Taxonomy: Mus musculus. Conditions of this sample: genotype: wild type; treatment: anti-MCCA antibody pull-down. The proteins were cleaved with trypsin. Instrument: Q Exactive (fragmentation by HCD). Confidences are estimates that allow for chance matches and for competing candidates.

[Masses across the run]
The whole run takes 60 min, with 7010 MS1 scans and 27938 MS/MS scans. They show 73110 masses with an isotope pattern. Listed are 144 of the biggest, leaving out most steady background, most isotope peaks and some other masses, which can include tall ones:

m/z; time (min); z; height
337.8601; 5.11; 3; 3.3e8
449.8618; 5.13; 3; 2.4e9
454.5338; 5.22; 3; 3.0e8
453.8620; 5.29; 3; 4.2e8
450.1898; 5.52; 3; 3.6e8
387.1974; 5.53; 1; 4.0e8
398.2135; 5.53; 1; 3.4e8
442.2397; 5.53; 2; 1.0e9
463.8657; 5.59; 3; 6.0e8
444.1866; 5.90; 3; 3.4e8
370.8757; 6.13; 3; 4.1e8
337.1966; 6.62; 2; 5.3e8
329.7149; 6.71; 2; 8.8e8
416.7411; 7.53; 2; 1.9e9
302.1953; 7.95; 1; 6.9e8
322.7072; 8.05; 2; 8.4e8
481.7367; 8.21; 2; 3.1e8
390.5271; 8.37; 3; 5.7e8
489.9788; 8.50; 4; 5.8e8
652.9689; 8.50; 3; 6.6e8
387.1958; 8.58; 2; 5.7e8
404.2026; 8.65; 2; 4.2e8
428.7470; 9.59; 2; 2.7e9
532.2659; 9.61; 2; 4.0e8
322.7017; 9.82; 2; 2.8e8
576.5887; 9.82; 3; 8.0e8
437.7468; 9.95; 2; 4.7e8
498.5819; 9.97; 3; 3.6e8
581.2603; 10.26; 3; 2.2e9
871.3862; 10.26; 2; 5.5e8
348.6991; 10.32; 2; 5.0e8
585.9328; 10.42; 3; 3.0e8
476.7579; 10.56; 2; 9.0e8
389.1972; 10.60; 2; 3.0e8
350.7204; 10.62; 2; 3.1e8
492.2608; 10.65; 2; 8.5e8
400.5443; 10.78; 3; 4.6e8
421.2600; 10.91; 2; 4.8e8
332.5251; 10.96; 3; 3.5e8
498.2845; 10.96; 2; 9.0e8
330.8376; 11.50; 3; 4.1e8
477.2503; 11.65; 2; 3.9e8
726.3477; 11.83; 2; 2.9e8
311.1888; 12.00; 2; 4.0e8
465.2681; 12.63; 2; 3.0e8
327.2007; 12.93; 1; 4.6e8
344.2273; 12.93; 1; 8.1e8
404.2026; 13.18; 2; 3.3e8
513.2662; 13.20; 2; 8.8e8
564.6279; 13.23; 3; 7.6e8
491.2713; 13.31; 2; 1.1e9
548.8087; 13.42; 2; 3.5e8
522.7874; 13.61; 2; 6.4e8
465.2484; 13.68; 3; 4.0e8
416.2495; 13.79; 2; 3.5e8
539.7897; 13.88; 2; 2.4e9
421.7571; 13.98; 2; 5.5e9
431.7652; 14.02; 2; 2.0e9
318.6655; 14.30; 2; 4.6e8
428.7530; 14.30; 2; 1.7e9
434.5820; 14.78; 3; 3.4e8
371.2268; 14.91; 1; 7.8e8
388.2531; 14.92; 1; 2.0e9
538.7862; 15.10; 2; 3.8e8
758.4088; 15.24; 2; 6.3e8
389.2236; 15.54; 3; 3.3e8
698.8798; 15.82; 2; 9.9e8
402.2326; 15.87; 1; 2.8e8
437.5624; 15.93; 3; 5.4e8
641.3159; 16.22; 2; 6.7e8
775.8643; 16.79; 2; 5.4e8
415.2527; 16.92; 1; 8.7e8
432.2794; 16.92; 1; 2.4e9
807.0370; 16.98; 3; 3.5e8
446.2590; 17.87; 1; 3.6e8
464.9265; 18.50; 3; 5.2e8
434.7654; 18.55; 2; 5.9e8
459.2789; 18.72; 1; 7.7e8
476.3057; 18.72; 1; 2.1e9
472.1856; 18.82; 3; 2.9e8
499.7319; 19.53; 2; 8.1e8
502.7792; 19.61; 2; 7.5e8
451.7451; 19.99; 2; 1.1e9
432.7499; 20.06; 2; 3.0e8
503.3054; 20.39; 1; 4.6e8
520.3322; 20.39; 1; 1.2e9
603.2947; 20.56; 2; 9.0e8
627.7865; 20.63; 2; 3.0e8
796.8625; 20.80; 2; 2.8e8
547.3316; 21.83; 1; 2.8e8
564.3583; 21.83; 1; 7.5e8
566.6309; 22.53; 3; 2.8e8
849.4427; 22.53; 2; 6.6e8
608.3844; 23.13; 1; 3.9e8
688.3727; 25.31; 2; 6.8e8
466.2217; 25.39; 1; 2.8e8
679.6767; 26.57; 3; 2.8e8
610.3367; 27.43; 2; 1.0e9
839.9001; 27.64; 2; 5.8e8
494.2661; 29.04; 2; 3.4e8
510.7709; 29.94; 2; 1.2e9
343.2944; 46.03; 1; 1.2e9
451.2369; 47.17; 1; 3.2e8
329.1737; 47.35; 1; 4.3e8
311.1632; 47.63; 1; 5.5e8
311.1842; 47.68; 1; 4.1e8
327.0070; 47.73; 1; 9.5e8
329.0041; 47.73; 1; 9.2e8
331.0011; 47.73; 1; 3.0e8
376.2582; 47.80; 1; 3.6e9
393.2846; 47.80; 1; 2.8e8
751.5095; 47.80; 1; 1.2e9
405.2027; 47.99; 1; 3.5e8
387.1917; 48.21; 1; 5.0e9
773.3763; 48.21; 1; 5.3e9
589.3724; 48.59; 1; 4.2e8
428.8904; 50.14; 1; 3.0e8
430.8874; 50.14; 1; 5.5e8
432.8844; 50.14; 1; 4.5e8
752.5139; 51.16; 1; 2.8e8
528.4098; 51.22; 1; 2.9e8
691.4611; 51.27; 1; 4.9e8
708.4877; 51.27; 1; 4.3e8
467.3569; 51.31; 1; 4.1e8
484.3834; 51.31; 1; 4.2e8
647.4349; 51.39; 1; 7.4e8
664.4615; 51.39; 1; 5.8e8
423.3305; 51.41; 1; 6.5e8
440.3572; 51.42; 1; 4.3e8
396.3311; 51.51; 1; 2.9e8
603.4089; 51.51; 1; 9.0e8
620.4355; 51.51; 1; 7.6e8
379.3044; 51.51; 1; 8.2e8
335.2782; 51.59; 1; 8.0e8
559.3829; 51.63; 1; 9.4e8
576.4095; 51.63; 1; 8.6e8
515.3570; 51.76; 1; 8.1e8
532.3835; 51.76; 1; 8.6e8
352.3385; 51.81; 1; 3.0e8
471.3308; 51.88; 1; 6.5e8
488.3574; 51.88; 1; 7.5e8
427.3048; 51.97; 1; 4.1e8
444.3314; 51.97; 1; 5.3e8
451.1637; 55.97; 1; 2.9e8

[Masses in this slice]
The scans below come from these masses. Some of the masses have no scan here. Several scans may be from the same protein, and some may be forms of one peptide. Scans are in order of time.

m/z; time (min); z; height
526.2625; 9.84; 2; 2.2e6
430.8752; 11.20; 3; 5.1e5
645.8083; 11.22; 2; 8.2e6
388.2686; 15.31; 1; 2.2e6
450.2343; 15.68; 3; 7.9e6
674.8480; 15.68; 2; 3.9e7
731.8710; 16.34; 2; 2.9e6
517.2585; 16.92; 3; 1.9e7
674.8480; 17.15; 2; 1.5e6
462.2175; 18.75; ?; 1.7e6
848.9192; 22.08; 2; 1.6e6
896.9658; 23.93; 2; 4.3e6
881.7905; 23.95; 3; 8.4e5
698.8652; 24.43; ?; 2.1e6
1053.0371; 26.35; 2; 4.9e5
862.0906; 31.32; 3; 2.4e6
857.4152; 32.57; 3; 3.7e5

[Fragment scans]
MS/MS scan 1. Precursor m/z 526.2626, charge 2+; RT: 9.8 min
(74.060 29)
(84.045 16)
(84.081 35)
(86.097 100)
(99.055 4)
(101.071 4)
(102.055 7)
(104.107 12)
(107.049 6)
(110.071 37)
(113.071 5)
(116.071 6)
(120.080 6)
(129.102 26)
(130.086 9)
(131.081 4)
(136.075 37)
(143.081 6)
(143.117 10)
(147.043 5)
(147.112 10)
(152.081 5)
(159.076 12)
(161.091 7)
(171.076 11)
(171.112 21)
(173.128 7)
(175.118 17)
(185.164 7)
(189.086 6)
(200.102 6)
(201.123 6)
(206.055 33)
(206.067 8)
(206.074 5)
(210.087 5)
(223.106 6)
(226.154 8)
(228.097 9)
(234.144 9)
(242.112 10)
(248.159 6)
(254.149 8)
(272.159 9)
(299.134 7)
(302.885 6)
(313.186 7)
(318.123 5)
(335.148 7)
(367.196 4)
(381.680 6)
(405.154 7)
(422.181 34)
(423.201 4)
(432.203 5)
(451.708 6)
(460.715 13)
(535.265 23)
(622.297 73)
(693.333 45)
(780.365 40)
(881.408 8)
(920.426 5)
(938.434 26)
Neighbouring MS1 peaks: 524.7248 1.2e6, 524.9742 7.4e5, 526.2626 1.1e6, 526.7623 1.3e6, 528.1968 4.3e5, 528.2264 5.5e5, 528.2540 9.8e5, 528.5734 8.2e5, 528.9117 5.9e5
Peptide call: LGTSASISC[Carbamidomethyl]R
Chance of being right: 0.99
Could also be: none in contention
Protein: Ig kappa chain V-II region 17S29.1 (P03976)
Ion assignments: 86.10 L/I immonium, 622.30 y5+, 693.33 y6+, 780.37 y7+, 422.18 y3+, 74.06 T immonium, 938.43 y9+, 535.27 y4+, 171.11 b2+, 175.12 y1+, 460.72 y9-H2O++, 159.08 internal GT, 171.08 internal TS-H2O, 143.12 a2+, 272.16 b3+, 881.41 y8+, 254.15 b3-H2O+, 173.13 internal SI-CO, 161.09 internal TS-CO, 335.15 y2+, 405.15 y3-NH3+, 201.12 internal SI, 189.09 internal TS, 381.68 y7-H2O++, 920.43 y9-H2O+, 318.12 y2-NH3+, 432.20 y8-H2O++, 131.08 internal GT-CO

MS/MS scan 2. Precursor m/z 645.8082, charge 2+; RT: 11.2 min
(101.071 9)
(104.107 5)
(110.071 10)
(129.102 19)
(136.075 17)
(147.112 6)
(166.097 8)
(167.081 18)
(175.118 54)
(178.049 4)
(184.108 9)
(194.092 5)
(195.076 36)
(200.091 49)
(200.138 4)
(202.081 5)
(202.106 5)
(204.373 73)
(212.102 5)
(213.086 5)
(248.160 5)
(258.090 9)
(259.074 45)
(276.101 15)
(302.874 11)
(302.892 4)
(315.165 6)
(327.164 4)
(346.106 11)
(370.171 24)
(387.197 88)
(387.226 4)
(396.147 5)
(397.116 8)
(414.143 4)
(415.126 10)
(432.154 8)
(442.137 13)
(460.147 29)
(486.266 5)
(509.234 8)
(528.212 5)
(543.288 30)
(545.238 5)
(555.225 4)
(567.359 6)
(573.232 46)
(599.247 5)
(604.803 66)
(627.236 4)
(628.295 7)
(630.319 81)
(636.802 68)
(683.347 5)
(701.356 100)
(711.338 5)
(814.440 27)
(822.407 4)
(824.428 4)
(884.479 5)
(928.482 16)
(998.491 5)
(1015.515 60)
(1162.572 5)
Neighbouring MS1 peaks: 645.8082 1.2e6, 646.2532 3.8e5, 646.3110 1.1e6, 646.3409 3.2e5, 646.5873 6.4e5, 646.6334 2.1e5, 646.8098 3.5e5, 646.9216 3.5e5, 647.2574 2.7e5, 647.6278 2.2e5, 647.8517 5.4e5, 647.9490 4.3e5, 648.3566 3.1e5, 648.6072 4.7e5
Peptide call: QM[Oxidation]SNLASGVPDR
Chance of being right: 0.99
Could also be: none in contention
Protein: Ig kappa chain V-II region 17S29.1 (P03976)
Ion assignments: 701.36 y7+, 387.20 y3+, 630.32 y6+, 636.80 p-H2O++, 1015.52 y10+, 175.12 y1+, 573.23 b5-NH3+, 259.07 b2-NH3+, 543.29 y5+, 460.15 b4-NH3+, 814.44 y8+, 370.17 y3-NH3+, 928.48 y9+, 276.10 b2+, 346.11 b3-NH3+, 258.09 b2-H2O+, 101.07 a1+, 315.17 internal SNL, 202.08 internal SN, 998.49 y10-NH3+, 486.27 y4+, 212.10 b2-CH4SO+, 213.09 internal PD, 683.35 y7-H2O+

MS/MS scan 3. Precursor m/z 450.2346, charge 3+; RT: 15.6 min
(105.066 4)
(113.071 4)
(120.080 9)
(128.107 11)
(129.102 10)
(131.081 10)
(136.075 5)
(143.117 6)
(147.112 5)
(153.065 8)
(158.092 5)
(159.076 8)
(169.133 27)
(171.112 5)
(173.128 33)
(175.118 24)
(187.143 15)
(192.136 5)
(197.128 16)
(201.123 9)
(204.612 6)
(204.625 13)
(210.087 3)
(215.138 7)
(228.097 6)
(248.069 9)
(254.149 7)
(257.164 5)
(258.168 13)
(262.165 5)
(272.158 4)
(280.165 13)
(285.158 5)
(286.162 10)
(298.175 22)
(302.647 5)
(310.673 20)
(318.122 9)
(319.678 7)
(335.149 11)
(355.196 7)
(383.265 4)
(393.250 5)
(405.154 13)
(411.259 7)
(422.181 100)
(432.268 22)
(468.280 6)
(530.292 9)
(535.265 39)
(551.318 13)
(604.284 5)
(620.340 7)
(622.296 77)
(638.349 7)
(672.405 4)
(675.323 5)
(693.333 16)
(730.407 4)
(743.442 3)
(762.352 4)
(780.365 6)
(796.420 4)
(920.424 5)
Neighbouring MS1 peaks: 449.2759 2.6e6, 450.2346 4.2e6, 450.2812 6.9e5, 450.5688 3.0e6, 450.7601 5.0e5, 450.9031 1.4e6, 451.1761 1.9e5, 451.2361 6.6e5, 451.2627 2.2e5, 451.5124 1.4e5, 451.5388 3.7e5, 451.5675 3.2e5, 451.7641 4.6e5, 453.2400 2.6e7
Relative to scan 1, this peptide measures about 297.17 Da heavier. Recurring here: that scan's y1+, y2+, y3+, y4+, y5+, y6+ and y7+. Moved by the same mass: scan 1's b2+ to 468.28 (b5+ here).
Peptide call: PVTLGTSASISC[Carbamidomethyl]R
Chance of being right: 0.99
Could also be: none in contention
Protein: Ig kappa chain V-II region 17S29.1 (P03976)
Ion assignments: 422.18 y3+, 622.30 y5+, 535.27 y4+, 173.13 internal VT-CO, 169.13 a2+, 175.12 y1+, 298.18 b3+, 693.33 y6+, 197.13 b2+, 187.14 internal TL-CO, 405.15 y3-NH3+, 280.17 b3-H2O+, 551.32 b6-H2O+, 335.15 y2+, 131.08 internal GT-CO, 318.12 y2-NH3+, 201.12 internal VT, 248.07 internal SC[Carbamidomethyl], 159.08 internal GT, 638.35 b7-H2O+, 254.15 internal TLG-H2O, 411.26 b4+, 215.14 internal TL, 143.12 internal LG-CO, 468.28 b5+, 780.37 y7+, 158.09 y1-NH3+, 393.25 b4-H2O+, 604.28 y5-H2O+, 171.11 internal LG, 675.32 y6-H2O+, 920.42 y9-H2O+, 302.65 y5-H2O++, 762.35 y7-H2O+, 272.16 internal TLG, 383.27 a4+, 796.42 b9-H2O+

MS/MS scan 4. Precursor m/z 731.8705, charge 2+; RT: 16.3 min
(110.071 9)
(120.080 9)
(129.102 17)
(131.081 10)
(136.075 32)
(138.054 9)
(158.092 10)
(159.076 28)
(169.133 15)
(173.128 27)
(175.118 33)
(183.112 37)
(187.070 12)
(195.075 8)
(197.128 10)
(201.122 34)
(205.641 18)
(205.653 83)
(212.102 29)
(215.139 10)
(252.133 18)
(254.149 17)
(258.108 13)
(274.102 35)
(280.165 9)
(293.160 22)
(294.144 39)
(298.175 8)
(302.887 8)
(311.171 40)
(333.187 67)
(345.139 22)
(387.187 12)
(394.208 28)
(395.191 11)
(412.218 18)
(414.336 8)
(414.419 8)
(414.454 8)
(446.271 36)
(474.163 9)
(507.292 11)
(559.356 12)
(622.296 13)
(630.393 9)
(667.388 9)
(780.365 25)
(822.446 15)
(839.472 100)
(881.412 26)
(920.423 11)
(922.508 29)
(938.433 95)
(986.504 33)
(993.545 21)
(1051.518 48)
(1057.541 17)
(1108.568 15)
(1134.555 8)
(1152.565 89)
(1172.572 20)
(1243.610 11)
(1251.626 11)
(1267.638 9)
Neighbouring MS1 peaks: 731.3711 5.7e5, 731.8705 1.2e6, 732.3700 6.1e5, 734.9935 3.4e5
Relative to scan 3, this peptide measures about 114.04 Da heavier. Recurring here: scan 3's y1+, y5+ and y7+. Moved by the same mass: scan 3's b2+ to 311.17 (b3+ here), b3+ to 412.22 (b4+ here).
Peptide call: NPVTLGTSASISC[Carbamidomethyl]R
Chance of being right: 0.99
Could also be: none in contention
Protein: Ig kappa chain V-II region 17S29.1 (P03976)
Ion assignments: 938.43 y9+, 1152.57 y11+, 1051.52 y10+, 311.17 b3+, 294.14 b3-NH3+, 175.12 y1+, 212.10 b2+, 394.21 b4-H2O+, 881.41 y8+, 780.37 y7+, 293.16 b3-H2O+, 412.22 b4+, 622.30 y5+, 395.19 b4-NH3+, 507.29 b5-H2O+, 1251.63 y12+, 920.42 y9-H2O+, 158.09 y1-NH3+, 280.17 internal PVT-H2O, 1134.56 y11-H2O+, 195.08 b2-NH3+, 298.18 internal PVT

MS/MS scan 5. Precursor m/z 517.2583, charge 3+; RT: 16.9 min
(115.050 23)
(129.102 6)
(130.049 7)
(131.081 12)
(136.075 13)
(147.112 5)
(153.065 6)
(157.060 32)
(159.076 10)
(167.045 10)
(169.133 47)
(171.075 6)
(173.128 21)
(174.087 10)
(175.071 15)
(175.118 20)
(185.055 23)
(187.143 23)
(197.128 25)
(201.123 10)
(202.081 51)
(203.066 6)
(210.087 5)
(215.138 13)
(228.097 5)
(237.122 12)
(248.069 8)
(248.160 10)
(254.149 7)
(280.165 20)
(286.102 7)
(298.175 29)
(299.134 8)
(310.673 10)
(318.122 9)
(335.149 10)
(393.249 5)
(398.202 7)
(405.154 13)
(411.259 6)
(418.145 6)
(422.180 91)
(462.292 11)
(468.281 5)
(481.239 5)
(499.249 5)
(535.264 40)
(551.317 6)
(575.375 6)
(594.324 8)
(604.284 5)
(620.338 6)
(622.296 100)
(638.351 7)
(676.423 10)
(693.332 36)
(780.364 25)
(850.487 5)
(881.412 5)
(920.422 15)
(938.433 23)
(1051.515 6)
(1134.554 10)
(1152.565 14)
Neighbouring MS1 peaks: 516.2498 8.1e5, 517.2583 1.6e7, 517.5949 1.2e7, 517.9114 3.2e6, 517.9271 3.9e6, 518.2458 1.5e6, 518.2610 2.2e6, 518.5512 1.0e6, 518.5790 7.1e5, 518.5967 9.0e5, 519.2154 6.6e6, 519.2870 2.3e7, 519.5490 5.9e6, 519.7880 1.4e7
Compared with scan 4, the neutral mass is about 87.03 Da heavier. Shared peaks include scan 4's y1+, y5+, y7+, y8+, y9+, y10+ and y11+. Moved by the same mass: that scan's b2+ to 299.13 (b3+ here), b3+ to 398.20 (b4+ here), b4+ to 499.25 (b5+ here).
Peptide call: SNPVTLGTSASISC[Carbamidomethyl]R
Chance of being right: 0.99
Could also be: none in contention
Protein: Ig kappa chain V-II region 17S29.1 (P03976)
Ion assignments: 622.30 y5+, 422.18 y3+, 202.08 b2+, 169.13 internal PV-CO, 535.26 y4+, 693.33 y6+, 298.18 internal PVT, 197.13 internal PV, 780.36 y7+, 185.06 b2-NH3+, 187.14 internal TL-CO, 938.43 y9+, 173.13 internal VT-CO, 175.12 y1+, 280.17 internal PVT-H2O, 920.42 y9-H2O+, 1152.57 y11+, 405.15 y3-NH3+, 215.14 internal TL, 131.08 internal GT-CO, 174.09 a2+, 1134.55 y11-H2O+, 159.08 internal GT, 201.12 internal VT, 335.15 y2+, 318.12 y2-NH3+, 299.13 b3+, 248.07 internal SC[Carbamidomethyl], 594.32 b6-H2O+, 398.20 b4+, 411.26 internal PVTL, 1051.52 y10+, 881.41 y8+, 481.24 b5-H2O+, 604.28 y5-H2O+, 499.25 b5+, 468.28 internal PVTLG

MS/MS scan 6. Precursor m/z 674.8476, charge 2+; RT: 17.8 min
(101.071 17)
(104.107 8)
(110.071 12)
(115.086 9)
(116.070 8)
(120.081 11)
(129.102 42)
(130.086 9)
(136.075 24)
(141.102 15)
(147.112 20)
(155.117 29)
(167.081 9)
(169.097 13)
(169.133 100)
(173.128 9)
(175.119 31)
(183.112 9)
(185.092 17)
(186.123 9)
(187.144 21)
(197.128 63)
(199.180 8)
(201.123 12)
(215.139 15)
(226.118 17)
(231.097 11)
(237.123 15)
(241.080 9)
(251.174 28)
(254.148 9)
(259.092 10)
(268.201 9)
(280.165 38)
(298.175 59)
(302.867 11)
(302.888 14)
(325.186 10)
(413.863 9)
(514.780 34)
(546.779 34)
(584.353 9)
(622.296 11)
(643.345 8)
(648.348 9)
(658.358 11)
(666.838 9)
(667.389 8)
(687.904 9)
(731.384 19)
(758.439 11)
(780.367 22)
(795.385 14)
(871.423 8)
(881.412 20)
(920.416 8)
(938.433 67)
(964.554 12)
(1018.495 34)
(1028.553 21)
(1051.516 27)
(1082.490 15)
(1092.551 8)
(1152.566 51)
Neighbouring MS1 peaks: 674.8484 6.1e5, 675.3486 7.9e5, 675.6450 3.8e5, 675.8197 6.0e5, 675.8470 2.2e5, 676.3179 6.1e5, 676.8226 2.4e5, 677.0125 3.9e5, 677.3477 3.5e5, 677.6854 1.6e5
Same neutral mass as scan 3, in a different charge state, but 2 min later. Shared peaks include that scan's b2+, b3+, y1+, y5+ and y7+.
Peptide call: PVTLGTSASISC[Carbamidomethyl]R
Chance of being right: 0.99
Could also be: none in contention
Protein: Ig kappa chain V-II region 17S29.1 (P03976)
Ion assignments: 169.13 a2+, 938.43 y9+, 197.13 b2+, 298.18 b3+, 1152.57 y11+, 280.17 b3-H2O+, 175.12 y1+, 1051.52 y10+, 780.37 y7+, 881.41 y8+, 622.30 y5+, 920.42 y9-H2O+

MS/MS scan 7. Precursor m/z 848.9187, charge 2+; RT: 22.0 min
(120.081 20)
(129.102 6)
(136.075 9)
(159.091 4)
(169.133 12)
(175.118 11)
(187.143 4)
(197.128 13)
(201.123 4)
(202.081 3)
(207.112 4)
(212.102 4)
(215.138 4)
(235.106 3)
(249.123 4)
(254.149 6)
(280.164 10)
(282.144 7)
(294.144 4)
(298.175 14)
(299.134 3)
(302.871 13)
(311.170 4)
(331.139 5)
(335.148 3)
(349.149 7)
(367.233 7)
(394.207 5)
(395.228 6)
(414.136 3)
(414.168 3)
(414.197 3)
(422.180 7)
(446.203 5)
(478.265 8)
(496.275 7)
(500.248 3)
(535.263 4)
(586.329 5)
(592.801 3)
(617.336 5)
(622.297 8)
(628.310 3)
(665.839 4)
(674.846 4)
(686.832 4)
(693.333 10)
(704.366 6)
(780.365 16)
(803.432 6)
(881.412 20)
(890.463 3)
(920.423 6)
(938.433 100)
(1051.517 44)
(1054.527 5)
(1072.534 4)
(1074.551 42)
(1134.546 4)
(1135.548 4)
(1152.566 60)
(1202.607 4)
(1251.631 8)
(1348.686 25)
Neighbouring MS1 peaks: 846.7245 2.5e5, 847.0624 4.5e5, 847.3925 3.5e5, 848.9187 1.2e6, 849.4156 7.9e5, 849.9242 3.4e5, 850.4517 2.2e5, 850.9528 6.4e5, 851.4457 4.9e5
Against scan 5, this peptide measures about 147.07 Da heavier. The peaks in common include scan 5's y4+, y5+, y6+, y7+, y8+, y9+, y10+ and y11+. Shifted by that mass: scan 5's b2+ to 349.15 (b3+ here), b3+ to 446.20 (b4+ here).
Peptide call: FSNPVTLGTSASISC[Carbamidomethyl]R
Chance of being right: 0.99
Could also be: none in contention
Protein: Ig kappa chain V-II region 17S29.1 (P03976)
Ion assignments: 938.43 y9+, 1152.57 y11+, 1051.52 y10+, 1348.69 y13+, 881.41 y8+, 120.08 F immonium, 780.37 y7+, 298.18 internal PVT, 197.13 internal PV, 169.13 internal PV-CO, 175.12 y1+, 280.16 internal PVT-H2O, 693.33 y6+, 622.30 y5+, 1251.63 y12+, 349.15 b3+, 422.18 y3+, 920.42 y9-H2O+, 446.20 b4+, 331.14 b3-H2O+, 201.12 internal VT, 311.17 internal NPV, 535.26 y4+, 665.84 y13-H2O++, 207.11 a2+, 215.14 internal TL, 674.85 y13++, 187.14 internal TL-CO, 1135.55 y11-H2O+ isotope, 1134.55 y11-H2O+, 212.10 internal NP, 202.08 internal SN, 299.13 internal SNP, 235.11 b2+, 628.31 b6-H2O+, 335.15 y2+

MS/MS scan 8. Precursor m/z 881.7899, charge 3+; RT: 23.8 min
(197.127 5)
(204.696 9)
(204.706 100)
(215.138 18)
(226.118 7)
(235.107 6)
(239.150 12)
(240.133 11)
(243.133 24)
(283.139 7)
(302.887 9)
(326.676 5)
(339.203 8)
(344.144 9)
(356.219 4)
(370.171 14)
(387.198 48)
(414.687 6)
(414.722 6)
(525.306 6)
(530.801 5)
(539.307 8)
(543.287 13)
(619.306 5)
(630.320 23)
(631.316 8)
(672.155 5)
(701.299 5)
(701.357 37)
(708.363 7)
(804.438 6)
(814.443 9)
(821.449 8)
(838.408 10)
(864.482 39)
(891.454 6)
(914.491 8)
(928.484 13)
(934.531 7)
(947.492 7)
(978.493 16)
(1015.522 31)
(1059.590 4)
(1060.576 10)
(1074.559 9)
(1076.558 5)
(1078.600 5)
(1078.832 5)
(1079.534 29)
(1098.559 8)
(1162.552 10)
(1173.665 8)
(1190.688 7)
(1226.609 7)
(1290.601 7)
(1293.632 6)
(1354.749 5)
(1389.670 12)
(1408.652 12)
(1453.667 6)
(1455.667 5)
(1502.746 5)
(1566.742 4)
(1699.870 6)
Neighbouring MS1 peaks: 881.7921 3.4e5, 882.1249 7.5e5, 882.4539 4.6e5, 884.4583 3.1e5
Peptide call: QKPGQSPQLLIYQM[Oxidation]SNLASGVPDR
Chance of being right: 0.50
Could also be: QKPGQSPQLLLYQM[Oxidation]SNLASGVPDR [0.50]
Mass alone cannot separate the I and L versions.
Protein: Ig kappa chain V-II region 17S29.1 (P03976)
Ion assignments (top candidate): 387.20 y3+, 701.36 y7+, 1015.52 y10+, 1079.53 b20++, 630.32 y6+, 370.17 y3-NH3+, 543.29 y5+, 928.48 y9+, 239.15 b2-H2O+, 1389.67 y13-CH4SO+, 240.13 b2-NH3+, 1162.55 y11+, 1060.58 b10-NH3+, 814.44 y8+, 339.20 internal PQL, 1098.56 y11-CH4SO+, 1173.67 b11-NH3+, 539.31 b10++, 226.12 internal PQ, 1226.61 b23-NH3++, 1190.69 b11+, 283.14 internal PGQ, 1290.60 y12+, 947.49 b9-NH3+, 1453.67 y13+, 530.80 b10-NH3++, 197.13 internal VP, 1566.74 y14+, 1059.59 b10-H2O+

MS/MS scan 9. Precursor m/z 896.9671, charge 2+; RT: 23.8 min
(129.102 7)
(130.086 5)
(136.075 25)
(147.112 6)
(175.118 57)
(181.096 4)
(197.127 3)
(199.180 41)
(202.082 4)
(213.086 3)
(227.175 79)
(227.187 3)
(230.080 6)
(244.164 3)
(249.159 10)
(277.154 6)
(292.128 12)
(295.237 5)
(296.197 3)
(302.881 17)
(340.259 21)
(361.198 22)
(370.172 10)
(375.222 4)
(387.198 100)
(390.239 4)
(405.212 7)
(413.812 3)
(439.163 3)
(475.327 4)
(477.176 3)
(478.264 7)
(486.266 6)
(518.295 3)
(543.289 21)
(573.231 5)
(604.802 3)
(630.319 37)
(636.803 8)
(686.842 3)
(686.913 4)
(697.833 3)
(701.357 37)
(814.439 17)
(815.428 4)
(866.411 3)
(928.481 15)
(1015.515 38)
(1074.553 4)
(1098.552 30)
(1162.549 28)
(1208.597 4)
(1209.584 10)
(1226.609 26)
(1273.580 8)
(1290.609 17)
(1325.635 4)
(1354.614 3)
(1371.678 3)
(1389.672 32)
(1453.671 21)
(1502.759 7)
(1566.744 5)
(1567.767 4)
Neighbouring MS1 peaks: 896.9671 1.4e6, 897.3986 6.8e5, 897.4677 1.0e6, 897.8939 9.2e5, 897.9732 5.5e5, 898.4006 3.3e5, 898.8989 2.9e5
Peptide call: LLIYQM[Oxidation]SNLASGVPDR
Chance of being right: 0.50
Could also be: LLLYQM[Oxidation]SNLASGVPDR [0.50]
Mass alone cannot separate the I and L versions.
Protein: Ig kappa chain V-II region 17S29.1 (P03976)
Ion assignments (top candidate): 387.20 y3+, 227.18 b2+, 175.12 y1+, 199.18 a2+, 1015.52 y10+, 701.36 y7+, 630.32 y6+, 1389.67 y13-CH4SO+, 1098.55 y11-CH4SO+, 1162.55 y11+, 1226.61 y12-CH4SO+, 136.08 Y immonium, 1453.67 y13+, 543.29 y5+, 340.26 b3+, 1290.61 y12+, 814.44 y8+, 928.48 y9+, 292.13 internal YQ, 370.17 y3-NH3+, 249.16 internal IY-CO, 636.80 y12-H2O++, 1273.58 y12-NH3+, 405.21 internal IYQ, 1502.76 y14-CH4SO+, 486.27 y4+, 277.15 internal IY, 1566.74 y14+, 1074.55 b9-H2O+, 202.08 internal SN, 390.24 internal LIY, 213.09 internal PD, 518.30 internal LIYQ, 439.16 internal YQM[Oxidation], 477.18 internal QM[Oxidation]SN, 197.13 internal VP

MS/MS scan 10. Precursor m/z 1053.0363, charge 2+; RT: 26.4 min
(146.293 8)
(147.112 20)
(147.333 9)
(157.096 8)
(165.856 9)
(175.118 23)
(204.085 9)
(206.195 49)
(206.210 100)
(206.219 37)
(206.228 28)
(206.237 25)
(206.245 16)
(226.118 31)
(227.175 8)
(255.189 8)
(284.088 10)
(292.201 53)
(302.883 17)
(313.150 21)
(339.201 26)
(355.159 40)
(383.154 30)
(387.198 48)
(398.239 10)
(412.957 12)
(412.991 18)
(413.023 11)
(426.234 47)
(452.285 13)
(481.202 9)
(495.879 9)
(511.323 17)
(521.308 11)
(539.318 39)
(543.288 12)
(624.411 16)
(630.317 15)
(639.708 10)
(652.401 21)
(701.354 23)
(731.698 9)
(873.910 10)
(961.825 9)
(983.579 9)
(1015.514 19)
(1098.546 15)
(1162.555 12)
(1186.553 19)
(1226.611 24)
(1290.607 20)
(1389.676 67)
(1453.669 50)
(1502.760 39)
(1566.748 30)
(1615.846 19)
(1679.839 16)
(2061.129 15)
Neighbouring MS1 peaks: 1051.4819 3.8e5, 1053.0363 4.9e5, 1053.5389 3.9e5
Peptide call: SPQLLIYQM[Oxidation]SNLASGVPDR
Chance of being right: 0.50
Could also be: SPQLLLYQM[Oxidation]SNLASGVPDR [0.50]
Mass alone cannot separate the I and L versions.
Protein: Ig kappa chain V-II region 17S29.1 (P03976)
Ion assignments (top candidate): 1389.68 y13-CH4SO+, 1453.67 y13+, 387.20 y3+, 426.23 b4+, 1502.76 y14-CH4SO+, 539.32 b5+, 1566.75 y14+, 339.20 internal PQL, 1226.61 y12-CH4SO+, 701.35 y7+, 175.12 y1+, 313.15 b3+, 652.40 b6+, 1290.61 y12+, 1615.85 y15-CH4SO+, 1015.51 y10+, 511.32 a5+, 1679.84 y15+, 624.41 a6+, 630.32 y6+, 1098.55 y11-CH4SO+, 452.29 internal PQLL, 543.29 y5+, 1162.56 y11+, 521.31 b5-H2O+, 398.24 a4+, 157.10 a2+

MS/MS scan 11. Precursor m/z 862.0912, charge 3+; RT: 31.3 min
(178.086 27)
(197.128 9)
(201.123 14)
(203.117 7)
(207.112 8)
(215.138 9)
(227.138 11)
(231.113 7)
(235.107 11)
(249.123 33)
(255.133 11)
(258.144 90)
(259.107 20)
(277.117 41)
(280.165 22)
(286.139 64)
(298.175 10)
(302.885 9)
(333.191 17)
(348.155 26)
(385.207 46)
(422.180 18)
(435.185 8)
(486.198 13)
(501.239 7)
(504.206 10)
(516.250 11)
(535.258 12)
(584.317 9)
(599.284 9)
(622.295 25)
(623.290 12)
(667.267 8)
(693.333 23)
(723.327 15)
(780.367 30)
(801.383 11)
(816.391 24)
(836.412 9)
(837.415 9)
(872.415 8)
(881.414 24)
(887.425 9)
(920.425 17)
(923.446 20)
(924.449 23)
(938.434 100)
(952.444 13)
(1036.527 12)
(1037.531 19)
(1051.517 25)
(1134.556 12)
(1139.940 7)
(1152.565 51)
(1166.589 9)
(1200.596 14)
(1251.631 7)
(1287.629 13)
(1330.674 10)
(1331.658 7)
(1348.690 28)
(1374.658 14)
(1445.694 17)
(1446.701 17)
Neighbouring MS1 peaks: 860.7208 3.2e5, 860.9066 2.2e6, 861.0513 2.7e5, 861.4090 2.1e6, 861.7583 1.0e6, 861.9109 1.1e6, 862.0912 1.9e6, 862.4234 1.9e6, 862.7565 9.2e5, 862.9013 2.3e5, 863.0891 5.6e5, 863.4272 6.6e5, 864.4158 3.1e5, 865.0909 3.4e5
Peptide call: DIVM[Oxidation]TQAVFSNPVTLGTSASISC[Propionamide]R
Chance of being right: 0.25
Could also be: VTSPTVFSQEGERETVTRPC[Carbamidomethyl]FR isolated at M+1 [0.10]
Different peptides fit this precursor.
Protein: Ig kappa chain V-II region 17S29.1 (P03976), if the peptide is right
Ion assignments (top candidate): 201.12 a2+, 952.44 y9+, 1166.59 y11+

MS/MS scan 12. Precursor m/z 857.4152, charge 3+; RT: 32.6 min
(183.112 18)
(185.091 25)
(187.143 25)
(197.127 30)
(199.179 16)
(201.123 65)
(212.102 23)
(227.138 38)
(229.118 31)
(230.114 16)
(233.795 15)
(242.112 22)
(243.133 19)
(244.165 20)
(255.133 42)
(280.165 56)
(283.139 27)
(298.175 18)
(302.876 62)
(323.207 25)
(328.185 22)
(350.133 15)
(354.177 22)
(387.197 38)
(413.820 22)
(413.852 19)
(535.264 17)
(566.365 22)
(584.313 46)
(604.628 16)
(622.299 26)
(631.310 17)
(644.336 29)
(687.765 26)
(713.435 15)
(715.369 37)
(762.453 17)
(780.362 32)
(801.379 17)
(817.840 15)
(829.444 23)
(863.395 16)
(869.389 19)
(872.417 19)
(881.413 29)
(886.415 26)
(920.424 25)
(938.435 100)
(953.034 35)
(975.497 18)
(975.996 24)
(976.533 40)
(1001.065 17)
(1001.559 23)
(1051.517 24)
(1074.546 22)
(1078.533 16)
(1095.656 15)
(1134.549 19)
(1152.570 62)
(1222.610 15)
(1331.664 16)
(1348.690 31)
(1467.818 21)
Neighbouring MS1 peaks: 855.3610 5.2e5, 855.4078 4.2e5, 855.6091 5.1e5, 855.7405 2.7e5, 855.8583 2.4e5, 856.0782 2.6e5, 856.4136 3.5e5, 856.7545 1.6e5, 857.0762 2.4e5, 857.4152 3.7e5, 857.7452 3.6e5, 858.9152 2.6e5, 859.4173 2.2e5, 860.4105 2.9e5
Compared with scan 7, this peptide measures about 873.40 Da heavier. Recurring here: scan 7's y4+, y5+, y7+, y8+, y9+, y10+, y11+ and y13+.
Peptide call: DIVM[Oxidation]TQAVFSNPVTLGTSASISC[Carbamidomethyl]R
Chance of being right: 0.90
Could also be: none in contention
Protein: Ig kappa chain V-II region 17S29.1 (P03976)
Ion assignments: 938.44 y9+, 201.12 a2+, 1152.57 y11+, 280.17 internal PVT-H2O, 780.36 y7+, 229.12 b2+, 1348.69 y13+, 881.41 y8+, 622.30 y5+, 920.42 y9-H2O+, 1051.52 y10+, 328.19 b3+, 1134.55 y11-H2O+, 298.18 internal PVT, 535.26 y4+, 863.40 y8-H2O+, 1331.66 y13-NH3+

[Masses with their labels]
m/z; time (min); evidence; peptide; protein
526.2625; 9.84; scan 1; LGTSASISC[Carbamidomethyl]R; Ig kappa chain V-II region 17S29.1 (P03976)
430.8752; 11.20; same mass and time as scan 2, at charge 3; QM[Oxidation]SNLASGVPDR; Ig kappa chain V-II region 17S29.1 (P03976)
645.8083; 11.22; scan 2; QM[Oxidation]SNLASGVPDR; Ig kappa chain V-II region 17S29.1 (P03976)
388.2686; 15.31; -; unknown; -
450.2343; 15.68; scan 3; PVTLGTSASISC[Carbamidomethyl]R; Ig kappa chain V-II region 17S29.1 (P03976)
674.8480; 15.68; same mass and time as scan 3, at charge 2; PVTLGTSASISC[Carbamidomethyl]R; Ig kappa chain V-II region 17S29.1 (P03976)
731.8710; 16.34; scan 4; NPVTLGTSASISC[Carbamidomethyl]R; Ig kappa chain V-II region 17S29.1 (P03976)
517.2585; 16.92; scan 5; SNPVTLGTSASISC[Carbamidomethyl]R; Ig kappa chain V-II region 17S29.1 (P03976)
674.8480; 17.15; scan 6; PVTLGTSASISC[Carbamidomethyl]R; Ig kappa chain V-II region 17S29.1 (P03976)
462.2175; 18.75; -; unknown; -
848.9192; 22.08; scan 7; FSNPVTLGTSASISC[Carbamidomethyl]R; Ig kappa chain V-II region 17S29.1 (P03976)
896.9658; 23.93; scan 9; LLIYQM[Oxidation]SNLASGVPDR (I or L uncertain); Ig kappa chain V-II region 17S29.1 (P03976)
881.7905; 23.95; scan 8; QKPGQSPQLLIYQM[Oxidation]SNLASGVPDR (I or L uncertain); Ig kappa chain V-II region 17S29.1 (P03976)
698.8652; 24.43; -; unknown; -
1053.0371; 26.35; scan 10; SPQLLIYQM[Oxidation]SNLASGVPDR (I or L uncertain); Ig kappa chain V-II region 17S29.1 (P03976)
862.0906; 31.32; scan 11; DIVM[Oxidation]TQAVFSNPVTLGTSASISC[Propionamide]R (only a guess); Ig kappa chain V-II region 17S29.1 (P03976), if the peptide is right
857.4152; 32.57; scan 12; DIVM[Oxidation]TQAVFSNPVTLGTSASISC[Carbamidomethyl]R; Ig kappa chain V-II region 17S29.1 (P03976)

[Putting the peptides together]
- Scans 1, 2, 3, 4, 5, 6, 7, 8, 9, 10 and 12: 10 peptides of Ig kappa chain V-II region 17S29.1 (P03976). These scans cover residues 1-24 and 43-66 of its 113 residues. Scan 11 may belong here too.